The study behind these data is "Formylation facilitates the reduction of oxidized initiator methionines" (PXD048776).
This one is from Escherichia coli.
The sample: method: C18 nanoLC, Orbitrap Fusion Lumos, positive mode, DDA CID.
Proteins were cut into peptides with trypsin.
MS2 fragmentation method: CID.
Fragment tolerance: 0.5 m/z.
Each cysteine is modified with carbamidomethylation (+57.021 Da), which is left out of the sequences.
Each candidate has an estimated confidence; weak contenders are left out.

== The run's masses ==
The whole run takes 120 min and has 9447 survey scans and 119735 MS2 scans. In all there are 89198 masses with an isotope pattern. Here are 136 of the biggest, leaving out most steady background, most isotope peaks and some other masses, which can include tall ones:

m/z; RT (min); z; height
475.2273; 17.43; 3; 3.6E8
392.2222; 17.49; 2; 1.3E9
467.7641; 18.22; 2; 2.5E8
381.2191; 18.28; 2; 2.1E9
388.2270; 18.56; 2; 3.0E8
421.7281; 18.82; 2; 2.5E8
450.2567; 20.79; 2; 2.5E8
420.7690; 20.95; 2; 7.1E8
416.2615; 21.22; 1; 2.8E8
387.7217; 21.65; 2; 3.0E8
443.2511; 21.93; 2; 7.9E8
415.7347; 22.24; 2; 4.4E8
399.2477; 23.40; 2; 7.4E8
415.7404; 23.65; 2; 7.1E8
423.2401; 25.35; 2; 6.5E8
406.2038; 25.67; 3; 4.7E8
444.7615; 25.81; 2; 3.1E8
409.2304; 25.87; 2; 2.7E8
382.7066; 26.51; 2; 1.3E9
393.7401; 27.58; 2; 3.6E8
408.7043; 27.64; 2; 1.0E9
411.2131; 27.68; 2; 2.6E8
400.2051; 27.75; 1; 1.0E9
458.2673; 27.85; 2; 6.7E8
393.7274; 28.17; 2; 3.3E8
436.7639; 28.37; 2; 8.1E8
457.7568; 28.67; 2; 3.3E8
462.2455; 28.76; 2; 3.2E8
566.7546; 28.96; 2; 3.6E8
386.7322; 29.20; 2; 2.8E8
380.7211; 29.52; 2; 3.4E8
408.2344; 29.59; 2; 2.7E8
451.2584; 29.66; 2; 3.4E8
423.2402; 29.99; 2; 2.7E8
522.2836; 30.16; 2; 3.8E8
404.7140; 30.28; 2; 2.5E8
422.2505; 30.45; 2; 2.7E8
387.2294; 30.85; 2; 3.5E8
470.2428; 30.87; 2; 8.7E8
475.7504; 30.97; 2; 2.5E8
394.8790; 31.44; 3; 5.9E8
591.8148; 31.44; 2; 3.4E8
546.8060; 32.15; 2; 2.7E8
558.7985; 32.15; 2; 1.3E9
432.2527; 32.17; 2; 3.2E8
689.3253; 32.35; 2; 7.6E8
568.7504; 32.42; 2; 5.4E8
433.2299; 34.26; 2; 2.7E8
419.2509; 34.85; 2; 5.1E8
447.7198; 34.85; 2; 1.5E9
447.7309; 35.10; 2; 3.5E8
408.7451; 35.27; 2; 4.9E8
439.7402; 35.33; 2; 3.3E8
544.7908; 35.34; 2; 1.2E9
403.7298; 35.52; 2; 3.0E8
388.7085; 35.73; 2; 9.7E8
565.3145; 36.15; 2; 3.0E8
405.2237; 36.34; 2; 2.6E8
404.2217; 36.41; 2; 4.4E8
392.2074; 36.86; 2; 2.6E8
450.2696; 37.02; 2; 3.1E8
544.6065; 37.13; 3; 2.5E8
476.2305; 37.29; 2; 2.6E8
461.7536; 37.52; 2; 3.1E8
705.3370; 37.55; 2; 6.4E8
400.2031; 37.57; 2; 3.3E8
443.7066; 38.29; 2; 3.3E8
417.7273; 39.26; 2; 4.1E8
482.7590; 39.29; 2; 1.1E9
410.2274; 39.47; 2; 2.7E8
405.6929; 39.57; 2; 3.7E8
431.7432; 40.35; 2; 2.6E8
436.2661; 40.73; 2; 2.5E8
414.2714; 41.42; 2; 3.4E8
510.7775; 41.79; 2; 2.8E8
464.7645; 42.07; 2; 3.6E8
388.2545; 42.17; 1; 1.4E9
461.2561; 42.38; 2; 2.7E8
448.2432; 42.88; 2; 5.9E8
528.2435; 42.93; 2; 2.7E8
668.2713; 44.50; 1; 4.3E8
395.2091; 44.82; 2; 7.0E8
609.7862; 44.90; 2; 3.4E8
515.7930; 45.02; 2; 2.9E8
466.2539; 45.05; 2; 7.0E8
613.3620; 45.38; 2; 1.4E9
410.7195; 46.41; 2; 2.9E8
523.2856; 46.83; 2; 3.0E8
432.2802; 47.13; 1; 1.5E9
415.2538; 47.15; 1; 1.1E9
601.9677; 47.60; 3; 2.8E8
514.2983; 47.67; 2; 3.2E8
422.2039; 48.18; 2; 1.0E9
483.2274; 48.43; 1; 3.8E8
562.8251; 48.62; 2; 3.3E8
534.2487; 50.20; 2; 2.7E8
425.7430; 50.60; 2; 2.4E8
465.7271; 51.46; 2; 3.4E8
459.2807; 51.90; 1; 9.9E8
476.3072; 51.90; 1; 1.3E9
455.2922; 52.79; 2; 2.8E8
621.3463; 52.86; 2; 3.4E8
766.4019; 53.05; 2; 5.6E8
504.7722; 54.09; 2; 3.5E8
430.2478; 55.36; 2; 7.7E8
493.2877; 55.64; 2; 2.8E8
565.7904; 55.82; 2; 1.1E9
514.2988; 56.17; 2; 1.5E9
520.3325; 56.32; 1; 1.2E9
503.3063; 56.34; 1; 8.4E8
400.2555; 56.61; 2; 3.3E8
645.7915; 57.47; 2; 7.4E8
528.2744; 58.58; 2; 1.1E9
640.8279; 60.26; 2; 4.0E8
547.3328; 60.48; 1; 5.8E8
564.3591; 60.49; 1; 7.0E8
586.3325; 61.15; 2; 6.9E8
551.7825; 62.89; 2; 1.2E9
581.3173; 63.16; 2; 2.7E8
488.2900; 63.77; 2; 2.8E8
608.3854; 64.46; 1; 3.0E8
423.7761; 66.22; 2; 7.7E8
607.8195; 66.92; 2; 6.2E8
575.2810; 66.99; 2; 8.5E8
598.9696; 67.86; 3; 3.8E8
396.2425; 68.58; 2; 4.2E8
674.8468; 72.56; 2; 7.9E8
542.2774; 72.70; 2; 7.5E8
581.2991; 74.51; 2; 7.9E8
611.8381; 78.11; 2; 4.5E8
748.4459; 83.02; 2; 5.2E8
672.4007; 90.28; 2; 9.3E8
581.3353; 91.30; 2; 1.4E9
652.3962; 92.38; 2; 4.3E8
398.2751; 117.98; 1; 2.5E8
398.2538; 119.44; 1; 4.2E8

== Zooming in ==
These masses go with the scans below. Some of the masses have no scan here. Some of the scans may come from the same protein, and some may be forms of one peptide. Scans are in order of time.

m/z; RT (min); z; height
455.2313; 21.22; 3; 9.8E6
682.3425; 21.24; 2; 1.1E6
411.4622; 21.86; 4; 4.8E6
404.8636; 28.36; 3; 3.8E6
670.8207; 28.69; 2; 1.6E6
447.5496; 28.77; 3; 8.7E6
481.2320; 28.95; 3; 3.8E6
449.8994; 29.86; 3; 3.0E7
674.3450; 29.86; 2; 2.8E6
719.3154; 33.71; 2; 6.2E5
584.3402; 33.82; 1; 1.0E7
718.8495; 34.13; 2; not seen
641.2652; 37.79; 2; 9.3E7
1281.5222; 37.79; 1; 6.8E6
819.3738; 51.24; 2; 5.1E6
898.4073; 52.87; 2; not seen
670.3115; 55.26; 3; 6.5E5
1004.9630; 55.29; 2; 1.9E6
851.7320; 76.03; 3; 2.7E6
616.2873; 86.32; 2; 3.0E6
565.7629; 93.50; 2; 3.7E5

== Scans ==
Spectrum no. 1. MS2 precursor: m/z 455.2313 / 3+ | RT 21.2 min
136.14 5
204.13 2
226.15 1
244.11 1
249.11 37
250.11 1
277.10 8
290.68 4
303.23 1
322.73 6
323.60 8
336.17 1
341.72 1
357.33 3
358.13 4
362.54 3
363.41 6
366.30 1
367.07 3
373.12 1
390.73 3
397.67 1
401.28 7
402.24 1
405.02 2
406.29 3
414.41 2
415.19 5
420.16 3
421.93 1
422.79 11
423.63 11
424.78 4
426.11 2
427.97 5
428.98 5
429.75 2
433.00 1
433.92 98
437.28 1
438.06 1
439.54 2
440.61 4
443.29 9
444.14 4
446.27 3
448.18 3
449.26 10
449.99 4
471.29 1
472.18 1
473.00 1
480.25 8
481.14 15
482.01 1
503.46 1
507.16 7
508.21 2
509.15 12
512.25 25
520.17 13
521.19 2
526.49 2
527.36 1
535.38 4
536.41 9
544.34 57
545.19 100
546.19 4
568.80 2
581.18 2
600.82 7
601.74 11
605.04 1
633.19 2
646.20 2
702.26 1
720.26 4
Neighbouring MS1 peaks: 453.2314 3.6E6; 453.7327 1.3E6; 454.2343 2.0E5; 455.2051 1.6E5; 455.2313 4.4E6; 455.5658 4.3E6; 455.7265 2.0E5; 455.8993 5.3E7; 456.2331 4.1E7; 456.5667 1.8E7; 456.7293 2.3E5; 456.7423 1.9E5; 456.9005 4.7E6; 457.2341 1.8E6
Best candidate: YIKDLSHGM[Oxidation]QR
Conf.: near certain, 99%
Other contenders: n/a
Protein: Peptide methionine sulfoxide reductase MsrB (msrB, P0A748)
Identified fragments: 249.11 -> a2, 277.10 -> b2, 322.73 -> y5 2+, 422.79 -> y7 2+, 480.25 -> y8 2+, 507.16 -> y4, 508.21 -> y4 M+1, 520.17 -> b4, 521.19 -> b4 M+1, 544.34 -> y9 2+, 600.82 -> y10 2+, 633.19 -> b5, 720.26 -> b6

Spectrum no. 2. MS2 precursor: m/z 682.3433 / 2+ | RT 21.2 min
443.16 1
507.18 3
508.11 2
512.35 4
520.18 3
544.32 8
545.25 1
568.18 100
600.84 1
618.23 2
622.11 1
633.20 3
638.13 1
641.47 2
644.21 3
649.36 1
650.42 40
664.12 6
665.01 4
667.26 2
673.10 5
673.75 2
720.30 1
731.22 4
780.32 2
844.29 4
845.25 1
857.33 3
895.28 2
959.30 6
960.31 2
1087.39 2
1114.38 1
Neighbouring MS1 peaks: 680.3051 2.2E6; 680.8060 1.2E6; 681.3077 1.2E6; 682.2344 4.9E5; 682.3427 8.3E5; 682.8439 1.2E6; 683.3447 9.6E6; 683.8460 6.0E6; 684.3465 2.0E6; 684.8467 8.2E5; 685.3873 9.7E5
The same neutral mass as scan 1, in a different charge state and at about the same time. Shared peaks include scan 1's b4, b5, b6, y4 and y9 2+.
Best candidate: YIKDLSHGM[Oxidation]QR
Conf.: near certain, 99%
Other contenders: n/a
Protein: Peptide methionine sulfoxide reductase MsrB (msrB, P0A748)
Identified fragments: 507.18 -> y4, 520.18 -> b4, 544.32 -> y9 2+, 633.20 -> b5, 644.21 -> y5, 720.30 -> b6, 731.22 -> y6, 844.29 -> y7, 845.25 -> y7 M+1, 857.33 -> b7, 959.30 -> y8, 960.31 -> y8 M+1

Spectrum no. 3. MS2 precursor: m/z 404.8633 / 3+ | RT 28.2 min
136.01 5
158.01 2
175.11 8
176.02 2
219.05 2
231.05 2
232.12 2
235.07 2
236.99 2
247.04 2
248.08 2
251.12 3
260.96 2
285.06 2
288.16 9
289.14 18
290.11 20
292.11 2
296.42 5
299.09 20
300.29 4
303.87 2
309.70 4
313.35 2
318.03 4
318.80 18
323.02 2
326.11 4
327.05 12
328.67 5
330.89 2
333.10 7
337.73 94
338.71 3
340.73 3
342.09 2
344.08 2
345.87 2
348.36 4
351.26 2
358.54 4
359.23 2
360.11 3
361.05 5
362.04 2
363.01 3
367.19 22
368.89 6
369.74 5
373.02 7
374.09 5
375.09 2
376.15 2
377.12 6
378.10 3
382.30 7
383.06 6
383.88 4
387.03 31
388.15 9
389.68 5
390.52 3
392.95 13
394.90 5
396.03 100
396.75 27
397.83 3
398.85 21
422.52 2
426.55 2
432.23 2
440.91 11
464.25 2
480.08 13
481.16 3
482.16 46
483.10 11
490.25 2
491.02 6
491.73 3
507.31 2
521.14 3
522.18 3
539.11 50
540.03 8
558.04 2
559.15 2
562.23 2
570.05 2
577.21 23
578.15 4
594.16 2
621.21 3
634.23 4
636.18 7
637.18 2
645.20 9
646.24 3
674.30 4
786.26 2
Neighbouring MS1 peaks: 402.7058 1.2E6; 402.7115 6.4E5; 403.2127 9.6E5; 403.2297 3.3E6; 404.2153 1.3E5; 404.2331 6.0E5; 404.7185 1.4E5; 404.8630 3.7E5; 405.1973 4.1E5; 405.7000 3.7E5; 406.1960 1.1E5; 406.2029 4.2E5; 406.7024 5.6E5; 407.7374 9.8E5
Best candidate: NHGTEPPFTGR
Conf.: near certain, 99%
Other contenders: n/a
Protein: Peptide methionine sulfoxide reductase MsrB (msrB, P0A748)
Identified fragments: 175.11 -> y1, 232.12 -> y2, 289.14 -> y5 2+, 318.80 -> b6 2+, 333.10 -> y3, 337.73 -> y6 2+, 367.19 -> b7 2+, 398.85 -> parent-H2O 3+, 440.91 -> b8 2+, 480.08 -> y4, 482.16 -> b9-H2O 2+, 539.11 -> b5, 540.03 -> b5 M+1, 577.21 -> y5, 578.15 -> y5 M+1, 636.18 -> b6, 637.18 -> b6 M+1, 674.30 -> y6

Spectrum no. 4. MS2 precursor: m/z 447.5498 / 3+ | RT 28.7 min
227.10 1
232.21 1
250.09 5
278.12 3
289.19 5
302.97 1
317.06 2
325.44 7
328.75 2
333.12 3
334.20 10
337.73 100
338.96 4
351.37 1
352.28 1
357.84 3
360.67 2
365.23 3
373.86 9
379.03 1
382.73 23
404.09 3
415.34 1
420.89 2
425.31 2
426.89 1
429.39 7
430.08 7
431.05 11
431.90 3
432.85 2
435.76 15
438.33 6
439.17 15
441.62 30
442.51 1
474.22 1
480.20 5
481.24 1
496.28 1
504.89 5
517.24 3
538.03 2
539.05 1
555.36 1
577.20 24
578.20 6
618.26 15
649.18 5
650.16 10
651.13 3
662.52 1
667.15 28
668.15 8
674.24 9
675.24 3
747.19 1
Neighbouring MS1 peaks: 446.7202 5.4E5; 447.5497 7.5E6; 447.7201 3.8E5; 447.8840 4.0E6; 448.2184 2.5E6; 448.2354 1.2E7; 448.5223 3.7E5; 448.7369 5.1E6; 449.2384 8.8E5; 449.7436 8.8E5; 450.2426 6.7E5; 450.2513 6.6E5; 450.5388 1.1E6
Relative to scan 3, the neutral mass is about 128.06 Da heavier. The peaks in common include that scan's y3, y4, y5, y6 and y6 2+. Shifted by that mass, divided by the ion's charge: scan 3's b5 to 667.15 (b6 here), b6 2+ to 382.73 (b7 2+ here), b7 2+ to 431.05 (b8 2+ here), b8 2+ to 504.89 (b9 2+ here).
Best candidate: QNHGTEPPFTGR
Conf.: near certain, 99%
Other contenders: n/a
Protein: Peptide methionine sulfoxide reductase MsrB (msrB, P0A748)
Identified fragments: 333.12 -> y3, 334.20 -> b6 2+, 337.73 -> y6 2+, 373.86 -> b7-H2O 2+, 382.73 -> b7 2+, 431.05 -> b8 2+, 441.62 -> parent-H2O 3+, 480.20 -> y4, 481.24 -> y4 M+1, 504.89 -> b9 2+, 577.20 -> y5, 578.20 -> y5 M+1, 649.18 -> b6-H2O, 650.16 -> b6-NH3, 651.13 -> b6-NH3 M+1, 667.15 -> b6, 668.15 -> b6 M+1, 674.24 -> y6, 675.24 -> y6 M+1

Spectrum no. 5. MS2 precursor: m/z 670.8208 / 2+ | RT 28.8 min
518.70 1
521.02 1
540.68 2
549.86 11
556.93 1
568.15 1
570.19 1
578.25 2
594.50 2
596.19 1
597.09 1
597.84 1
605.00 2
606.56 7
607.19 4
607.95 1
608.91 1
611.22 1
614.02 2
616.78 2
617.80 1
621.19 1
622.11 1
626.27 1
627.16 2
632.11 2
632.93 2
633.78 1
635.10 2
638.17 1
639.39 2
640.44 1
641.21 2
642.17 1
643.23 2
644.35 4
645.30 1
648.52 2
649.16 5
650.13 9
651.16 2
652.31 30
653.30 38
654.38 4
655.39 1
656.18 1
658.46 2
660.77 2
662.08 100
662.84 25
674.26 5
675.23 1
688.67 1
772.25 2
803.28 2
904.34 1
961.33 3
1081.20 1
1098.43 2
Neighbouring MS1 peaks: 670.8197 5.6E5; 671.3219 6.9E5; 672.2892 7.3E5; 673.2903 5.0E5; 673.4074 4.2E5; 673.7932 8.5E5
Best candidate: QNHGTEPPFTGR
Conf.: near certain, 99%
Other contenders: n/a
Protein: Peptide methionine sulfoxide reductase MsrB (msrB, P0A748)
Identified fragments: 549.86 -> y10 2+, 649.16 -> b6-H2O, 650.13 -> b6-NH3, 651.16 -> b6-NH3 M+1, 662.08 -> parent-H2O 2+, 674.26 -> y6, 675.23 -> y6 M+1, 961.33 -> y9, 1098.43 -> y10

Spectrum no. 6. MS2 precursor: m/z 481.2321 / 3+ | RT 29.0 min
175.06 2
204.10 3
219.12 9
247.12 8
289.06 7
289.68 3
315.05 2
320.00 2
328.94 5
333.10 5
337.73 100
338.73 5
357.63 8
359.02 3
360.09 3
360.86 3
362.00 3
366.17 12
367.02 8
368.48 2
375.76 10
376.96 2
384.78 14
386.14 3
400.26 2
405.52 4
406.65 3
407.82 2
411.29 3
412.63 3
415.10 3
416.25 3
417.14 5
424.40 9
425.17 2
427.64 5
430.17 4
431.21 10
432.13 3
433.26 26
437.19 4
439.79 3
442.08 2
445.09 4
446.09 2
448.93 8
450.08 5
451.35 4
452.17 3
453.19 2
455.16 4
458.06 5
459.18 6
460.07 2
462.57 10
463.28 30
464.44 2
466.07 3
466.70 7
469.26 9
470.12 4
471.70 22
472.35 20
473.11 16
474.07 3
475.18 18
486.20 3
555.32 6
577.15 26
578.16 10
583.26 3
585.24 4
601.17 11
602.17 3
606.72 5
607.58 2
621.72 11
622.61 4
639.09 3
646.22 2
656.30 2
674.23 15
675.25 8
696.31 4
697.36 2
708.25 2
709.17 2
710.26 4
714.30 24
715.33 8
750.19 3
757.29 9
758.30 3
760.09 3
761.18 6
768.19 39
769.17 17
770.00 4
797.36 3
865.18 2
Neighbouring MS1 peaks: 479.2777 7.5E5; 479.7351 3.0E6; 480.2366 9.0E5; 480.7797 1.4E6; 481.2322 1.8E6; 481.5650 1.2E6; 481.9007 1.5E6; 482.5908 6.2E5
Relative to scan 4, this peptide measures about 101.05 Da heavier. The peaks in common include scan 4's y3, y5, y6 and y6 2+. Shifted by that mass, divided by the ion's charge: scan 4's b6 to 768.19 (b7 here), b6 2+ to 384.78 (b7 2+ here), b7 2+ to 433.26 (b8 2+ here).
Best candidate: TQNHGTEPPFTGR
Conf.: near certain, 99%
Other contenders: n/a
Protein: Peptide methionine sulfoxide reductase MsrB (msrB, P0A748)
Identified fragments: 175.06 -> y1, 333.10 -> y3, 337.73 -> y6 2+, 375.76 -> b7-H2O 2+, 384.78 -> b7 2+, 433.26 -> b8 2+, 475.18 -> parent-H2O 3+, 577.15 -> y5, 578.16 -> y5 M+1, 639.09 -> b6, 674.23 -> y6, 675.25 -> y6 M+1, 768.19 -> b7, 769.17 -> b7 M+1, 865.18 -> b8

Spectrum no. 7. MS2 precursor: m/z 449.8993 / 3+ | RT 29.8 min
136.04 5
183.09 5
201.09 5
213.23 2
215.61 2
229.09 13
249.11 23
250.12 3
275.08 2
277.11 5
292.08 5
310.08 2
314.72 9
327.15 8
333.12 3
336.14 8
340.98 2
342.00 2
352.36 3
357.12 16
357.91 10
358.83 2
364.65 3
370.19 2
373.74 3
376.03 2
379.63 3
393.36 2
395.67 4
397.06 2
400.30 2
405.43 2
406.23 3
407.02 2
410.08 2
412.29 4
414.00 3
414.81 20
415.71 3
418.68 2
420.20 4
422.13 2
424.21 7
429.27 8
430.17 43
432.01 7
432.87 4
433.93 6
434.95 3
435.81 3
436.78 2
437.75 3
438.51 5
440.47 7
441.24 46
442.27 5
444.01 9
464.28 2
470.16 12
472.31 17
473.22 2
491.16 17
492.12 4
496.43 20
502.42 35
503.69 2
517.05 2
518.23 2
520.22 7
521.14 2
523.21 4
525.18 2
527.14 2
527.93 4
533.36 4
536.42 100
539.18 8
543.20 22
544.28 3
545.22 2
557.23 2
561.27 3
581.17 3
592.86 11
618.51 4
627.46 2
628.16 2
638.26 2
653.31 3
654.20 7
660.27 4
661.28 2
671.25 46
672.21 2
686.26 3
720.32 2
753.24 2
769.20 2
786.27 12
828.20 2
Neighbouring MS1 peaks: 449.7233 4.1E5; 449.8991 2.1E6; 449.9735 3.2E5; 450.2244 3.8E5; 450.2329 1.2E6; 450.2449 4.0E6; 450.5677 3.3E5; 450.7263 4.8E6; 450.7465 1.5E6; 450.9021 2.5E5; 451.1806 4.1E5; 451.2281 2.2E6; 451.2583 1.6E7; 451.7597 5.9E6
Relative to scan 2, this peptide measures about 16.00 Da lighter. Shared peaks include that scan's b4. Shifted by that mass, divided by the ion's charge: that scan's y4 to 491.16, y9 2+ to 536.42.
Best candidate: YIKDLSHGMQR
Conf.: near certain, 99%
Other contenders: n/a
Protein: Peptide methionine sulfoxide reductase MsrB (msrB, P0A748)
Identified fragments: 249.11 -> a2, 277.11 -> b2, 314.72 -> y5 2+, 414.81 -> y7 2+, 444.01 -> parent-H2O 3+, 472.31 -> y8 2+, 491.16 -> y4, 492.12 -> y4 M+1, 520.22 -> b4, 521.14 -> b4 M+1, 536.42 -> y9 2+, 592.86 -> y10 2+

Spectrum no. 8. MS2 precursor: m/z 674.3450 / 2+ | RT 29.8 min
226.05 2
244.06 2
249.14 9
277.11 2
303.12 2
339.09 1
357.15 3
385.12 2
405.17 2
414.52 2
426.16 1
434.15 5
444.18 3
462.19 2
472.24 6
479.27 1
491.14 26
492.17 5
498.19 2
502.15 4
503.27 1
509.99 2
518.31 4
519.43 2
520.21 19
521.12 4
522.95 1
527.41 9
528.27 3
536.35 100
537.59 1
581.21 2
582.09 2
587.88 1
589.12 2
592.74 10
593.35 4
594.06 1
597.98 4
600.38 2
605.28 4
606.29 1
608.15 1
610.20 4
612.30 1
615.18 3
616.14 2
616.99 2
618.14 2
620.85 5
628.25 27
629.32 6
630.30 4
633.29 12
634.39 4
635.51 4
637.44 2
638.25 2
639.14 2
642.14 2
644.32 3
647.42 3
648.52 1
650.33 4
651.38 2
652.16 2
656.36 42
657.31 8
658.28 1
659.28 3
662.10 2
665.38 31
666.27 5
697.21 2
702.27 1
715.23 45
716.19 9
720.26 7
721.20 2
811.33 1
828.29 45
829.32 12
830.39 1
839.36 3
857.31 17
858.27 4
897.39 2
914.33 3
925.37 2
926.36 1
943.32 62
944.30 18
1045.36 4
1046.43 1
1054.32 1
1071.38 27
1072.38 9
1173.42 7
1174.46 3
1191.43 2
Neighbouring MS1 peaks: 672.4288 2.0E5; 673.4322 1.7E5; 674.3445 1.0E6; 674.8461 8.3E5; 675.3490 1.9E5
The same neutral mass as scan 7, in a different charge state and at about the same time. Recurring here: scan 7's b2, b4, y4, y8 2+, y9 2+ and y10 2+.
Best candidate: YIKDLSHGMQR
Conf.: near certain, 99%
Other contenders: n/a
Protein: Peptide methionine sulfoxide reductase MsrB (msrB, P0A748)
Identified fragments: 249.14 -> a2, 277.11 -> b2, 303.12 -> y2, 405.17 -> b3, 434.15 -> y3, 472.24 -> y8 2+, 491.14 -> y4, 502.15 -> b4-H2O, 503.27 -> b4-H2O M+1, 520.21 -> b4, 521.12 -> b4 M+1, 527.41 -> y9-H2O 2+, 536.35 -> y9 2+, 592.74 -> y10 2+, 605.28 -> a5, 610.20 -> y5-H2O, 615.18 -> b5-H2O, 628.25 -> y5, 629.32 -> y5 M+1, 633.29 -> b5, 634.39 -> b5 M+1, 665.38 -> parent-H2O 2+, 697.21 -> y6-H2O, 715.23 -> y6, 716.19 -> y6 M+1, 720.26 -> b6, 721.20 -> b6 M+1, 828.29 -> y7, 829.32 -> y7 M+1, 839.36 -> b7-H2O, 857.31 -> b7, 858.27 -> b7 M+1, 914.33 -> b8, 943.32 -> y8, 944.30 -> y8 M+1, 1045.36 -> b9, 1046.43 -> b9 M+1, 1071.38 -> y9, 1072.38 -> y9 M+1, 1173.42 -> b10, 1174.46 -> b10 M+1

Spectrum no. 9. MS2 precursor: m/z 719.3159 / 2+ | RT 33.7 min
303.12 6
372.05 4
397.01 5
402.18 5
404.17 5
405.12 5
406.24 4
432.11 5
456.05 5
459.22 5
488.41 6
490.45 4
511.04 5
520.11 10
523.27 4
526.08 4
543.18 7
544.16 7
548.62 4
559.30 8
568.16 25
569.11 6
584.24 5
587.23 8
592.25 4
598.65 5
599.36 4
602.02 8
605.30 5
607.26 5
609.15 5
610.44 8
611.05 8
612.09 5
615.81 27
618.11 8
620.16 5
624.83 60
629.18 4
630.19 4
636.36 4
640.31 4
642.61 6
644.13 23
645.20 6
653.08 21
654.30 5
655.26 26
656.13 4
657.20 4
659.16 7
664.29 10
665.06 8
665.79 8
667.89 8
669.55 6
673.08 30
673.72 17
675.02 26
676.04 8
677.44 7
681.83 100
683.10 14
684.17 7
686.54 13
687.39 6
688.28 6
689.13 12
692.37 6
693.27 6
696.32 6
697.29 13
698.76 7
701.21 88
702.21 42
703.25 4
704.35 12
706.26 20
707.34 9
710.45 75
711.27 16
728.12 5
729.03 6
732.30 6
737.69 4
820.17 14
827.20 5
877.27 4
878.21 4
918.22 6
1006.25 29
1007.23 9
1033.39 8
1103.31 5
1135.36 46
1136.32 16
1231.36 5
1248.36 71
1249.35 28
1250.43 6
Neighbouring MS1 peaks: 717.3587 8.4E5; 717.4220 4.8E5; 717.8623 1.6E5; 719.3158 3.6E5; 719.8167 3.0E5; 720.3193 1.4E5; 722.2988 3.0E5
Best candidate: RFTDGENGEEING
Conf.: near certain, 99%
Other contenders: n/a
Protein: Peptide methionine sulfoxide reductase MsrB (msrB, P0A748)
Identified fragments: 303.12 -> y3, 405.12 -> b3, 432.11 -> y4, 520.11 -> b4, 543.18 -> y5-H2O, 568.16 -> b10 2+, 618.11 -> y6, 624.83 -> b11 2+, 681.83 -> b12 2+, 689.13 -> b6-NH3, 706.26 -> b6, 707.34 -> b6 M+1, 710.45 -> parent-H2O 2+, 820.17 -> b7, 877.27 -> b8, 918.22 -> y9, 1006.25 -> b9, 1007.23 -> b9 M+1, 1033.39 -> y10, 1135.36 -> b10, 1136.32 -> b10 M+1, 1231.36 -> b11-NH3, 1248.36 -> b11, 1249.35 -> b11 M+1

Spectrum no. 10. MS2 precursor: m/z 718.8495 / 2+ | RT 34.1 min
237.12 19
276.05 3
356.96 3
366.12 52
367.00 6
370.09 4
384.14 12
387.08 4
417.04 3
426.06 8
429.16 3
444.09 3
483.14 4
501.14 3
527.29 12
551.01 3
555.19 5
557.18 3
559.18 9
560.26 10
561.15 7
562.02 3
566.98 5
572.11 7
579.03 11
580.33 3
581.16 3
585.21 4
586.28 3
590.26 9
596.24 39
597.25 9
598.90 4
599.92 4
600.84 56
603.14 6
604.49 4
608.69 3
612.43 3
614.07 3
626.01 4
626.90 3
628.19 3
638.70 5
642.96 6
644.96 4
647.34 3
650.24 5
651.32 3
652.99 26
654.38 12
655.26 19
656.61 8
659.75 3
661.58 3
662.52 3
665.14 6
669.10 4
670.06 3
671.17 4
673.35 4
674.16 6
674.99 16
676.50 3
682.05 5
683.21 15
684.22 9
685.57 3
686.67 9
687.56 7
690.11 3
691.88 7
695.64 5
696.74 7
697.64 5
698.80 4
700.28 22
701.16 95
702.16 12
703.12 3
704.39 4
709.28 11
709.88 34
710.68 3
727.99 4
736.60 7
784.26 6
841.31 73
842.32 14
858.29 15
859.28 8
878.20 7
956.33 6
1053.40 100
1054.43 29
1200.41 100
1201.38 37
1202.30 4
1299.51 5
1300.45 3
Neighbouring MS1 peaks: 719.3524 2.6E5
Best candidate: HVFPDGPQPTGER
Conf.: near certain, 99%
Other contenders: n/a
Protein: Peptide methionine sulfoxide reductase MsrB (msrB, P0A748)
Identified fragments: 237.12 -> b2, 366.12 -> b3-H2O, 367.00 -> b3-H2O M+1, 384.14 -> b3, 444.09 -> y4-H2O, 527.29 -> y10 2+, 559.18 -> y5, 596.24 -> b5, 597.25 -> b5 M+1, 600.84 -> y11 2+, 650.24 -> y12 2+, 709.88 -> parent-H2O 2+, 784.26 -> y7, 841.31 -> y8, 842.32 -> y8 M+1, 956.33 -> y9, 1053.40 -> y10, 1054.43 -> y10 M+1, 1200.41 -> y11, 1201.38 -> y11 M+1, 1299.51 -> y12, 1300.45 -> y12 M+1

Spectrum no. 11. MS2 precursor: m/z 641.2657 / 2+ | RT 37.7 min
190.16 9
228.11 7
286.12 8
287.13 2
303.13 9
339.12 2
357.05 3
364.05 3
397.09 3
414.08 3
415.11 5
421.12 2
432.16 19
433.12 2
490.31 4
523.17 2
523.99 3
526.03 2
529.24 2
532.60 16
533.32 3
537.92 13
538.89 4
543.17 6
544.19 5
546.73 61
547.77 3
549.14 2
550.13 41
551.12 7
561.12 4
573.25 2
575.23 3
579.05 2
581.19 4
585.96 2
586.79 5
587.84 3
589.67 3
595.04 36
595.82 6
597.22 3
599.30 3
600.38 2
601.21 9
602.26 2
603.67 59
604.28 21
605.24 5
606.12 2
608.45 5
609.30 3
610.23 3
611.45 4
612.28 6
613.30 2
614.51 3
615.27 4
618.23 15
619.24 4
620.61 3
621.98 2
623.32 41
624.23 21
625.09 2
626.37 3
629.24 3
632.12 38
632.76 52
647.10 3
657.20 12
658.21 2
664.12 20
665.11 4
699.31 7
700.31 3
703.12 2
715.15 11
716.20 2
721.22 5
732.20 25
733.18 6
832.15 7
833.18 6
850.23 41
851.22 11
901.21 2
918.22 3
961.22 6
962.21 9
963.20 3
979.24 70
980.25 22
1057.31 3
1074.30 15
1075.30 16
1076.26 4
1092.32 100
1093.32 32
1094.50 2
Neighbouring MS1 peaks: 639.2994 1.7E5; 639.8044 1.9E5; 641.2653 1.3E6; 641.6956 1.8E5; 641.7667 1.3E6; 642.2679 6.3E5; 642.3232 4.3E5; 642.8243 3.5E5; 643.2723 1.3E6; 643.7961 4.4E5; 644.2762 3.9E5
Against scan 9, this peptide measures about 156.10 Da lighter. The peaks in common include scan 9's y3, y4, y6 and y9. Shifted by that mass: scan 9's b4 to 364.05 (b3 here), b6 to 550.13 (b5 here), b7 to 664.12 (b6 here), b8 to 721.22 (b7 here), b9 to 850.23 (b8 here).
Best candidate: FTDGENGEEING
Conf.: near certain, 99%
Other contenders: n/a
Protein: Peptide methionine sulfoxide reductase MsrB (msrB, P0A748)
Identified fragments: 190.16 -> y2, 286.12 -> y3-NH3, 303.13 -> y3, 364.05 -> b3, 414.08 -> y4-H2O, 415.11 -> y4-NH3, 421.12 -> b4, 432.16 -> y4, 433.12 -> y4 M+1, 543.17 -> y5-H2O, 550.13 -> b5, 551.12 -> b5 M+1, 561.12 -> y5, 601.21 -> y6-NH3, 602.26 -> y6-NH3 M+1, 618.23 -> y6, 619.24 -> y6 M+1, 632.12 -> parent-H2O 2+, 647.10 -> b6-NH3, 664.12 -> b6, 665.11 -> b6 M+1, 715.15 -> y7-NH3, 716.20 -> y7-NH3 M+1, 721.22 -> b7, 732.20 -> y7, 733.18 -> y7 M+1, 832.15 -> b8-H2O, 850.23 -> b8, 851.22 -> b8 M+1, 918.22 -> y9, 961.22 -> b9-H2O, 962.21 -> b9-NH3, 963.20 -> b9-NH3 M+1, 979.24 -> b9, 980.25 -> b9 M+1, 1074.30 -> b10-H2O, 1075.30 -> b10-NH3, 1076.26 -> b10-NH3 M+1, 1092.32 -> b10, 1093.32 -> b10 M+1

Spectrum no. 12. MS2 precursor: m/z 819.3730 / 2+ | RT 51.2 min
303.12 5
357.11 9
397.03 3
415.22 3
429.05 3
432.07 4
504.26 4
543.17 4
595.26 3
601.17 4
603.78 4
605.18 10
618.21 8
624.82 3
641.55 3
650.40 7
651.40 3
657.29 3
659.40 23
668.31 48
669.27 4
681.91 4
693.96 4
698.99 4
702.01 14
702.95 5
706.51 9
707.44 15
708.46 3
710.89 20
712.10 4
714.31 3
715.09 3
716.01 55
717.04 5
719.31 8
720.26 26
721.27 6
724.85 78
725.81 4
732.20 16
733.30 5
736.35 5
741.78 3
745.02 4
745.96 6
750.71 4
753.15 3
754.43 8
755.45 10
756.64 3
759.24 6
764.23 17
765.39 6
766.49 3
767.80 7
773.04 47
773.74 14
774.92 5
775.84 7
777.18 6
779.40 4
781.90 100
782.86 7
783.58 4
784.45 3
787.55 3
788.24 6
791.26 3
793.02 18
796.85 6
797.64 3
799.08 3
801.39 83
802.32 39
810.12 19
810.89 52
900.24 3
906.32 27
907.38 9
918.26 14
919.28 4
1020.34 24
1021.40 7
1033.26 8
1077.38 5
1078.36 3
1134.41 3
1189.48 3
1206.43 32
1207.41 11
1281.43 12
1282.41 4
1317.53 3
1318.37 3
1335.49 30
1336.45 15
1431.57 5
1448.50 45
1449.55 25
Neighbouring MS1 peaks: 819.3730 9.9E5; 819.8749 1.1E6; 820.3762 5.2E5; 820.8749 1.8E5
Compared with scan 9, the neutral mass is about 200.11 Da heavier. The peaks in common include scan 9's y3, y4, y6, y9 and y10. Moved by the same mass: that scan's b3 to 605.18 (b5 here), b4 to 720.26 (b6 here), b6 to 906.32 (b8 here), b7 to 1020.34 (b9 here), b8 to 1077.38 (b10 here).
Best candidate: SLRFTDGENGEEING
Conf.: near certain, 99%
Other contenders: n/a
Protein: Peptide methionine sulfoxide reductase MsrB (msrB, P0A748)
Identified fragments: 303.12 -> y3, 357.11 -> b3, 432.07 -> y4, 504.26 -> b4, 543.17 -> y5-H2O, 601.17 -> y6-NH3, 605.18 -> b5, 618.21 -> y6, 668.31 -> b12 2+, 719.31 -> y13 2+, 720.26 -> b6, 721.27 -> b6 M+1, 724.85 -> b13 2+, 732.20 -> y7, 733.30 -> y7 M+1, 759.24 -> b7-H2O, 781.90 -> b14 2+, 810.12 -> parent-H2O 2+, 900.24 -> y9-H2O, 906.32 -> b8, 907.38 -> b8 M+1, 918.26 -> y9, 919.28 -> y9 M+1, 1020.34 -> b9, 1021.40 -> b9 M+1, 1033.26 -> y10, 1077.38 -> b10, 1078.36 -> b10 M+1, 1134.41 -> y11, 1189.48 -> b11-NH3, 1206.43 -> b11, 1207.41 -> b11 M+1, 1281.43 -> y12, 1282.41 -> y12 M+1, 1317.53 -> b12-H2O, 1318.37 -> b12-NH3, 1335.49 -> b12, 1336.45 -> b12 M+1, 1431.57 -> b13-NH3, 1448.50 -> b13, 1449.55 -> b13 M+1

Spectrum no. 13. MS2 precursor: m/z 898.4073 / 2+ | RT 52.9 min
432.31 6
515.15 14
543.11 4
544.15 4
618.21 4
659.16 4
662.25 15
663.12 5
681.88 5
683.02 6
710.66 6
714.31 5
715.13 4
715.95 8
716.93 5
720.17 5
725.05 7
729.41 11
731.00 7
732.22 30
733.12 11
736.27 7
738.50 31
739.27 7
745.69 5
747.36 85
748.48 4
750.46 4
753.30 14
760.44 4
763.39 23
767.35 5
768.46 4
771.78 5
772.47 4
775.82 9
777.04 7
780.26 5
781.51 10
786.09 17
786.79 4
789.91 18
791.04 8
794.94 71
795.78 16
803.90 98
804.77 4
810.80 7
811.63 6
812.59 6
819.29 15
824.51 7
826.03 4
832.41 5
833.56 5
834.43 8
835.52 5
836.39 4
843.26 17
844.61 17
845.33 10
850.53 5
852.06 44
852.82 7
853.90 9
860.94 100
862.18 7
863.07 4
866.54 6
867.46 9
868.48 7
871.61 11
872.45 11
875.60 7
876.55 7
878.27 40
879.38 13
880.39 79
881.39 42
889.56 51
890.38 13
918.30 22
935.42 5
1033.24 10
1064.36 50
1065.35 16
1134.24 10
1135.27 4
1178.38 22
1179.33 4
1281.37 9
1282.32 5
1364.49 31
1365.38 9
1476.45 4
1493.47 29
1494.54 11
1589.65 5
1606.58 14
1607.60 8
Against scan 12, the neutral mass is about 158.07 Da heavier. Recurring here: scan 12's y6, y7, y9, y10, y11 and y12. Moved by the same mass: scan 12's b3 to 515.15 (b5 here), b4 to 662.25 (b6 here), b5 to 763.39 (b7 here), b6 to 878.27 (b8 here), b8 to 1064.36 (b10 here).
Best candidate: SASLRFTDGENGEEING
Conf.: near certain, 99%
Other contenders: n/a
Protein: Peptide methionine sulfoxide reductase MsrB (msrB, P0A748)
Identified fragments: 515.15 -> b5, 543.11 -> y5-H2O, 618.21 -> y6, 662.25 -> b6, 663.12 -> b6 M+1, 732.22 -> y7, 733.12 -> y7 M+1, 747.36 -> b14 2+, 763.39 -> b7, 775.82 -> y14 2+, 803.90 -> b15 2+, 819.29 -> y15 2+, 843.26 -> y8-H2O, 860.94 -> b16 2+, 878.27 -> b8, 879.38 -> b8 M+1, 889.56 -> parent-H2O 2+, 918.30 -> y9, 935.42 -> b9, 1033.24 -> y10, 1064.36 -> b10, 1065.35 -> b10 M+1, 1134.24 -> y11, 1135.27 -> y11 M+1, 1178.38 -> b11, 1179.33 -> b11 M+1, 1281.37 -> y12, 1282.32 -> y12 M+1, 1364.49 -> b13, 1365.38 -> b13 M+1, 1476.45 -> b14-NH3, 1493.47 -> b14, 1494.54 -> b14 M+1, 1589.65 -> b15-NH3, 1606.58 -> b15, 1607.60 -> b15 M+1

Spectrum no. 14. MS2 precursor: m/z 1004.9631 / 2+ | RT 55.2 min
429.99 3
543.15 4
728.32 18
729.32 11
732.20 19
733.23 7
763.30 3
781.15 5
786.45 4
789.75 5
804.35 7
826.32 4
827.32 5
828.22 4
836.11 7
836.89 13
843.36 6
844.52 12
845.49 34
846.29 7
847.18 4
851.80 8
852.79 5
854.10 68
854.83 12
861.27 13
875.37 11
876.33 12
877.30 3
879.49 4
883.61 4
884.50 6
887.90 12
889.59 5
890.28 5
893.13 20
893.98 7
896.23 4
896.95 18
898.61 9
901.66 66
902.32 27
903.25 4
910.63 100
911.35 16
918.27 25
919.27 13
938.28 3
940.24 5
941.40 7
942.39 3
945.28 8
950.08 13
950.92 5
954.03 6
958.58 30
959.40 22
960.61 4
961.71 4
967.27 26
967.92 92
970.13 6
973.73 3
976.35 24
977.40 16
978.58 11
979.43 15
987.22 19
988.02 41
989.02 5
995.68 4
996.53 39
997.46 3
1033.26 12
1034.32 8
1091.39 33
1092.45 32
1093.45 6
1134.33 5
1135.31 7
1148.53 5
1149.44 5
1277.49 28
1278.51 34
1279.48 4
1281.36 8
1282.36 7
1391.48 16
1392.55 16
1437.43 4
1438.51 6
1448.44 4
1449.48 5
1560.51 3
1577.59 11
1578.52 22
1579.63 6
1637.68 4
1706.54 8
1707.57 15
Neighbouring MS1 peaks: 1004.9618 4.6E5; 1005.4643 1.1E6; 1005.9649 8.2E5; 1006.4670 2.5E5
Relative to scan 13, the neutral mass is about 213.11 Da heavier. The peaks in common include scan 13's y7, y9, y10, y11 and y12. Shifted by that mass: scan 13's b5 to 728.32 (b7 here), b6 to 875.37 (b8 here), b7 to 976.35 (b9 here), b8 to 1091.39 (b10 here), b9 to 1148.53 (b11 here).
Best candidate: VNSASLRFTDGENGEEING
Conf.: near certain, 99%
Other contenders: n/a
Protein: Peptide methionine sulfoxide reductase MsrB (msrB, P0A748)
Identified fragments: 543.15 -> y5-H2O, 728.32 -> b7, 729.32 -> b7 M+1, 732.20 -> y7, 733.23 -> y7 M+1, 854.83 -> y16 2+, 861.27 -> y8, 875.37 -> b8, 898.61 -> y17 2+, 910.63 -> b17 2+, 918.27 -> y9, 919.27 -> y9 M+1, 976.35 -> b9, 977.40 -> b9 M+1, 1033.26 -> y10, 1034.32 -> y10 M+1, 1091.39 -> b10, 1134.33 -> y11, 1148.53 -> b11, 1277.49 -> b12, 1281.36 -> y12, 1282.36 -> y12 M+1, 1391.48 -> b13, 1392.55 -> b13 M+1, 1437.43 -> y13, 1448.44 -> b14, 1560.51 -> b15-NH3, 1577.59 -> b15, 1637.68 -> y15, 1706.54 -> b16

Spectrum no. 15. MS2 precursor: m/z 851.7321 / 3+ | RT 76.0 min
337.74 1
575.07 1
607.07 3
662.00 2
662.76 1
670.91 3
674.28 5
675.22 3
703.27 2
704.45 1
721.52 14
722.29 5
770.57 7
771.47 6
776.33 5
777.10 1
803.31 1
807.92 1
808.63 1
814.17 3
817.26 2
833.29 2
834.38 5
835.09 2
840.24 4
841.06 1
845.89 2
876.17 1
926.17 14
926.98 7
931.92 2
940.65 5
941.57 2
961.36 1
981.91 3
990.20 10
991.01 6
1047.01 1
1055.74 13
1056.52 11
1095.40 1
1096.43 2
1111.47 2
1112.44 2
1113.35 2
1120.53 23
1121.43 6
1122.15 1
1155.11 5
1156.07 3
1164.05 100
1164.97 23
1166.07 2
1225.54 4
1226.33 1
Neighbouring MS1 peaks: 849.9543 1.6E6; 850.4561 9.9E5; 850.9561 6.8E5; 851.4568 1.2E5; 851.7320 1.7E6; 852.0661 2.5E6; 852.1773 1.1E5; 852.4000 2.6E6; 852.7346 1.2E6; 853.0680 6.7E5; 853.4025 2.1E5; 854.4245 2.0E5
Best candidate: NLSEMQFYVTQNHGTEPPFTGR
Conf.: near certain, 99%
Other contenders: n/a
Protein: Peptide methionine sulfoxide reductase MsrB (msrB, P0A748)
Identified fragments: 607.07 -> y11 2+, 670.91 -> y12 2+, 674.28 -> y6, 721.52 -> y13 2+, 776.33 -> y20 3+, 926.17 -> y16 2+, 940.65 -> b16 2+, 990.20 -> y17 2+, 1055.74 -> y18 2+, 1112.44 -> b9, 1113.35 -> b9 M+1

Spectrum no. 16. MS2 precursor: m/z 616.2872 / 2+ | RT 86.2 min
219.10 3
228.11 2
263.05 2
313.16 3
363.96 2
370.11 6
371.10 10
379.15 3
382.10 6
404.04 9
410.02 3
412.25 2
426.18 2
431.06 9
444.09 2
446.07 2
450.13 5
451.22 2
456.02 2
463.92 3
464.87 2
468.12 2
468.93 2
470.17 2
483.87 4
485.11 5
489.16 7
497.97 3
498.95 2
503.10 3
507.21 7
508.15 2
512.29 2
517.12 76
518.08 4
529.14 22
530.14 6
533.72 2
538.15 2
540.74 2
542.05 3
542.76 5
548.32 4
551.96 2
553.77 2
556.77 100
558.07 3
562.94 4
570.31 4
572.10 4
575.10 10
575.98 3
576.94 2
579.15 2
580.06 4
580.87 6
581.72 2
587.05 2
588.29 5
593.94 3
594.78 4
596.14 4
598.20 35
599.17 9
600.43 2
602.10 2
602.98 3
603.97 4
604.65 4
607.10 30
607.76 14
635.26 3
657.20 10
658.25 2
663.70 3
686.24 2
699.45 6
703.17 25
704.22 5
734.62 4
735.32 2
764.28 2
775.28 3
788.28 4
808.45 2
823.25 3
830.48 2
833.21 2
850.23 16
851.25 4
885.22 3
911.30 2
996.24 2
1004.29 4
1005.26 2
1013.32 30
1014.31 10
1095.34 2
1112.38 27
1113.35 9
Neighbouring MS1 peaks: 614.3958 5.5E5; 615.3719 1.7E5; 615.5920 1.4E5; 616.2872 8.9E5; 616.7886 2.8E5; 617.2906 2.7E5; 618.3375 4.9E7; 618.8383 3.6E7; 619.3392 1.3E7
Best candidate: NLSEMQFYVT
Conf.: near certain, 99%
Other contenders: n/a
Protein: Peptide methionine sulfoxide reductase MsrB (msrB, P0A748)
Identified fragments: 219.10 -> y2, 228.11 -> b2, 382.10 -> y3, 426.18 -> b4-H2O, 444.09 -> b4, 529.14 -> y4, 530.14 -> y4 M+1, 558.07 -> b5-NH3, 575.10 -> b5, 575.98 -> b5 M+1, 607.10 -> parent-H2O 2+, 657.20 -> y5, 658.25 -> y5 M+1, 686.24 -> b6-NH3, 703.17 -> b6, 704.22 -> b6 M+1, 788.28 -> y6, 833.21 -> b7-NH3, 850.23 -> b7, 851.25 -> b7 M+1, 1004.29 -> y8, 1005.26 -> y8 M+1, 1013.32 -> b8, 1014.31 -> b8 M+1, 1095.34 -> b9-NH3, 1112.38 -> b9, 1113.35 -> b9 M+1

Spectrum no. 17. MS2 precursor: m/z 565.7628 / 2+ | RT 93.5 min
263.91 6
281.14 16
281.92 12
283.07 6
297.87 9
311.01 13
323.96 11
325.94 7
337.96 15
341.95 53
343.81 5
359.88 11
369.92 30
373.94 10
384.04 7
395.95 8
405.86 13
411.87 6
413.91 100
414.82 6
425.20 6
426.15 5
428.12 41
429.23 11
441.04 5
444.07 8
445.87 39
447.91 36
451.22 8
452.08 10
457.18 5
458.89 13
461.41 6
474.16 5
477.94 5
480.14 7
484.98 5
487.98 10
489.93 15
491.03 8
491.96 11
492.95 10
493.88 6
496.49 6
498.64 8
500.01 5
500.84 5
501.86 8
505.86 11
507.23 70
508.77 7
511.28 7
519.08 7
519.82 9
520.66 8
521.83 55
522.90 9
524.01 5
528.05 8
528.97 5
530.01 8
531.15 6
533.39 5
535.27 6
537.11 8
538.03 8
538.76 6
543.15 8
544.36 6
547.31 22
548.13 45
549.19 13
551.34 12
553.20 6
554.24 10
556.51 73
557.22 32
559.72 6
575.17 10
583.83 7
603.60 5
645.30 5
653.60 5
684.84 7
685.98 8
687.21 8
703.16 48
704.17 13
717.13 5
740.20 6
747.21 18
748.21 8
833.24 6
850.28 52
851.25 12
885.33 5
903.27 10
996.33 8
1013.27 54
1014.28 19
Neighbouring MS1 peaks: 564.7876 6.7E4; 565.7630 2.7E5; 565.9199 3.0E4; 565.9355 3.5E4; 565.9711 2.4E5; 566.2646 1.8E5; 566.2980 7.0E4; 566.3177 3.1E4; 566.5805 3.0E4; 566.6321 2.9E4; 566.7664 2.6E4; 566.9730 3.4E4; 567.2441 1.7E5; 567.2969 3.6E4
Relative to scan 16, this peptide measures about 101.05 Da lighter. Recurring here: that scan's b4, b5, b6, b7 and b8. Moved by the same mass: that scan's y3 to 281.14 (y2 here), y4 to 428.12 (y3 here), y6 to 687.21 (y5 here), y8 to 903.27 (y7 here).
Best candidate: NLSEMQFYV
Conf.: near certain, 99%
Other contenders: n/a
Protein: Peptide methionine sulfoxide reductase MsrB (msrB, P0A748)
Identified fragments: 281.14 -> y2, 428.12 -> y3, 429.23 -> y3 M+1, 444.07 -> b4, 556.51 -> parent-H2O 2+, 575.17 -> b5, 687.21 -> y5, 703.16 -> b6, 704.17 -> b6 M+1, 833.24 -> b7-NH3, 850.28 -> b7, 851.25 -> b7 M+1, 885.33 -> y7-H2O, 903.27 -> y7, 996.33 -> b8-NH3, 1013.27 -> b8, 1014.28 -> b8 M+1

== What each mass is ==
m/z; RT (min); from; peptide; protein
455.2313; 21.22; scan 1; YIKDLSHGM[Oxidation]QR; msrB
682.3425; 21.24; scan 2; YIKDLSHGM[Oxidation]QR; msrB
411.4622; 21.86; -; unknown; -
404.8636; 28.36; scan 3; NHGTEPPFTGR; msrB
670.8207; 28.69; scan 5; QNHGTEPPFTGR; msrB
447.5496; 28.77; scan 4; QNHGTEPPFTGR; msrB
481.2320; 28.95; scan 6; TQNHGTEPPFTGR; msrB
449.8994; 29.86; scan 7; YIKDLSHGMQR; msrB
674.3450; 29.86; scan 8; YIKDLSHGMQR; msrB
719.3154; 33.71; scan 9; RFTDGENGEEING; msrB
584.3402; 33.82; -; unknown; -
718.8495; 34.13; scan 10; HVFPDGPQPTGER; msrB
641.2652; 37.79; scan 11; FTDGENGEEING; msrB
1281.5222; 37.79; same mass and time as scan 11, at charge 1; FTDGENGEEING; msrB
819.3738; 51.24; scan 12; SLRFTDGENGEEING; msrB
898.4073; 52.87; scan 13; SASLRFTDGENGEEING; msrB
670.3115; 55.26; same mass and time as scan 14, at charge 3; VNSASLRFTDGENGEEING; msrB
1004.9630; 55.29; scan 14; VNSASLRFTDGENGEEING; msrB
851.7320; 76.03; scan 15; NLSEMQFYVTQNHGTEPPFTGR; msrB
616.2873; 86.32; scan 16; NLSEMQFYVT; msrB
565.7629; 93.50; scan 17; NLSEMQFYV; msrB

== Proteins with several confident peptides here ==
- Scans 1, 2, 3, 4, 5, 6, 7, 8, 9, 10, 11, 12, 13, 14, 15, 16 and 17: 13 peptides of Peptide methionine sulfoxide reductase MsrB (msrB, P0A748). These scans cover residues 13-34, 80-90, 104-116 and 119-137 of its 137 residues.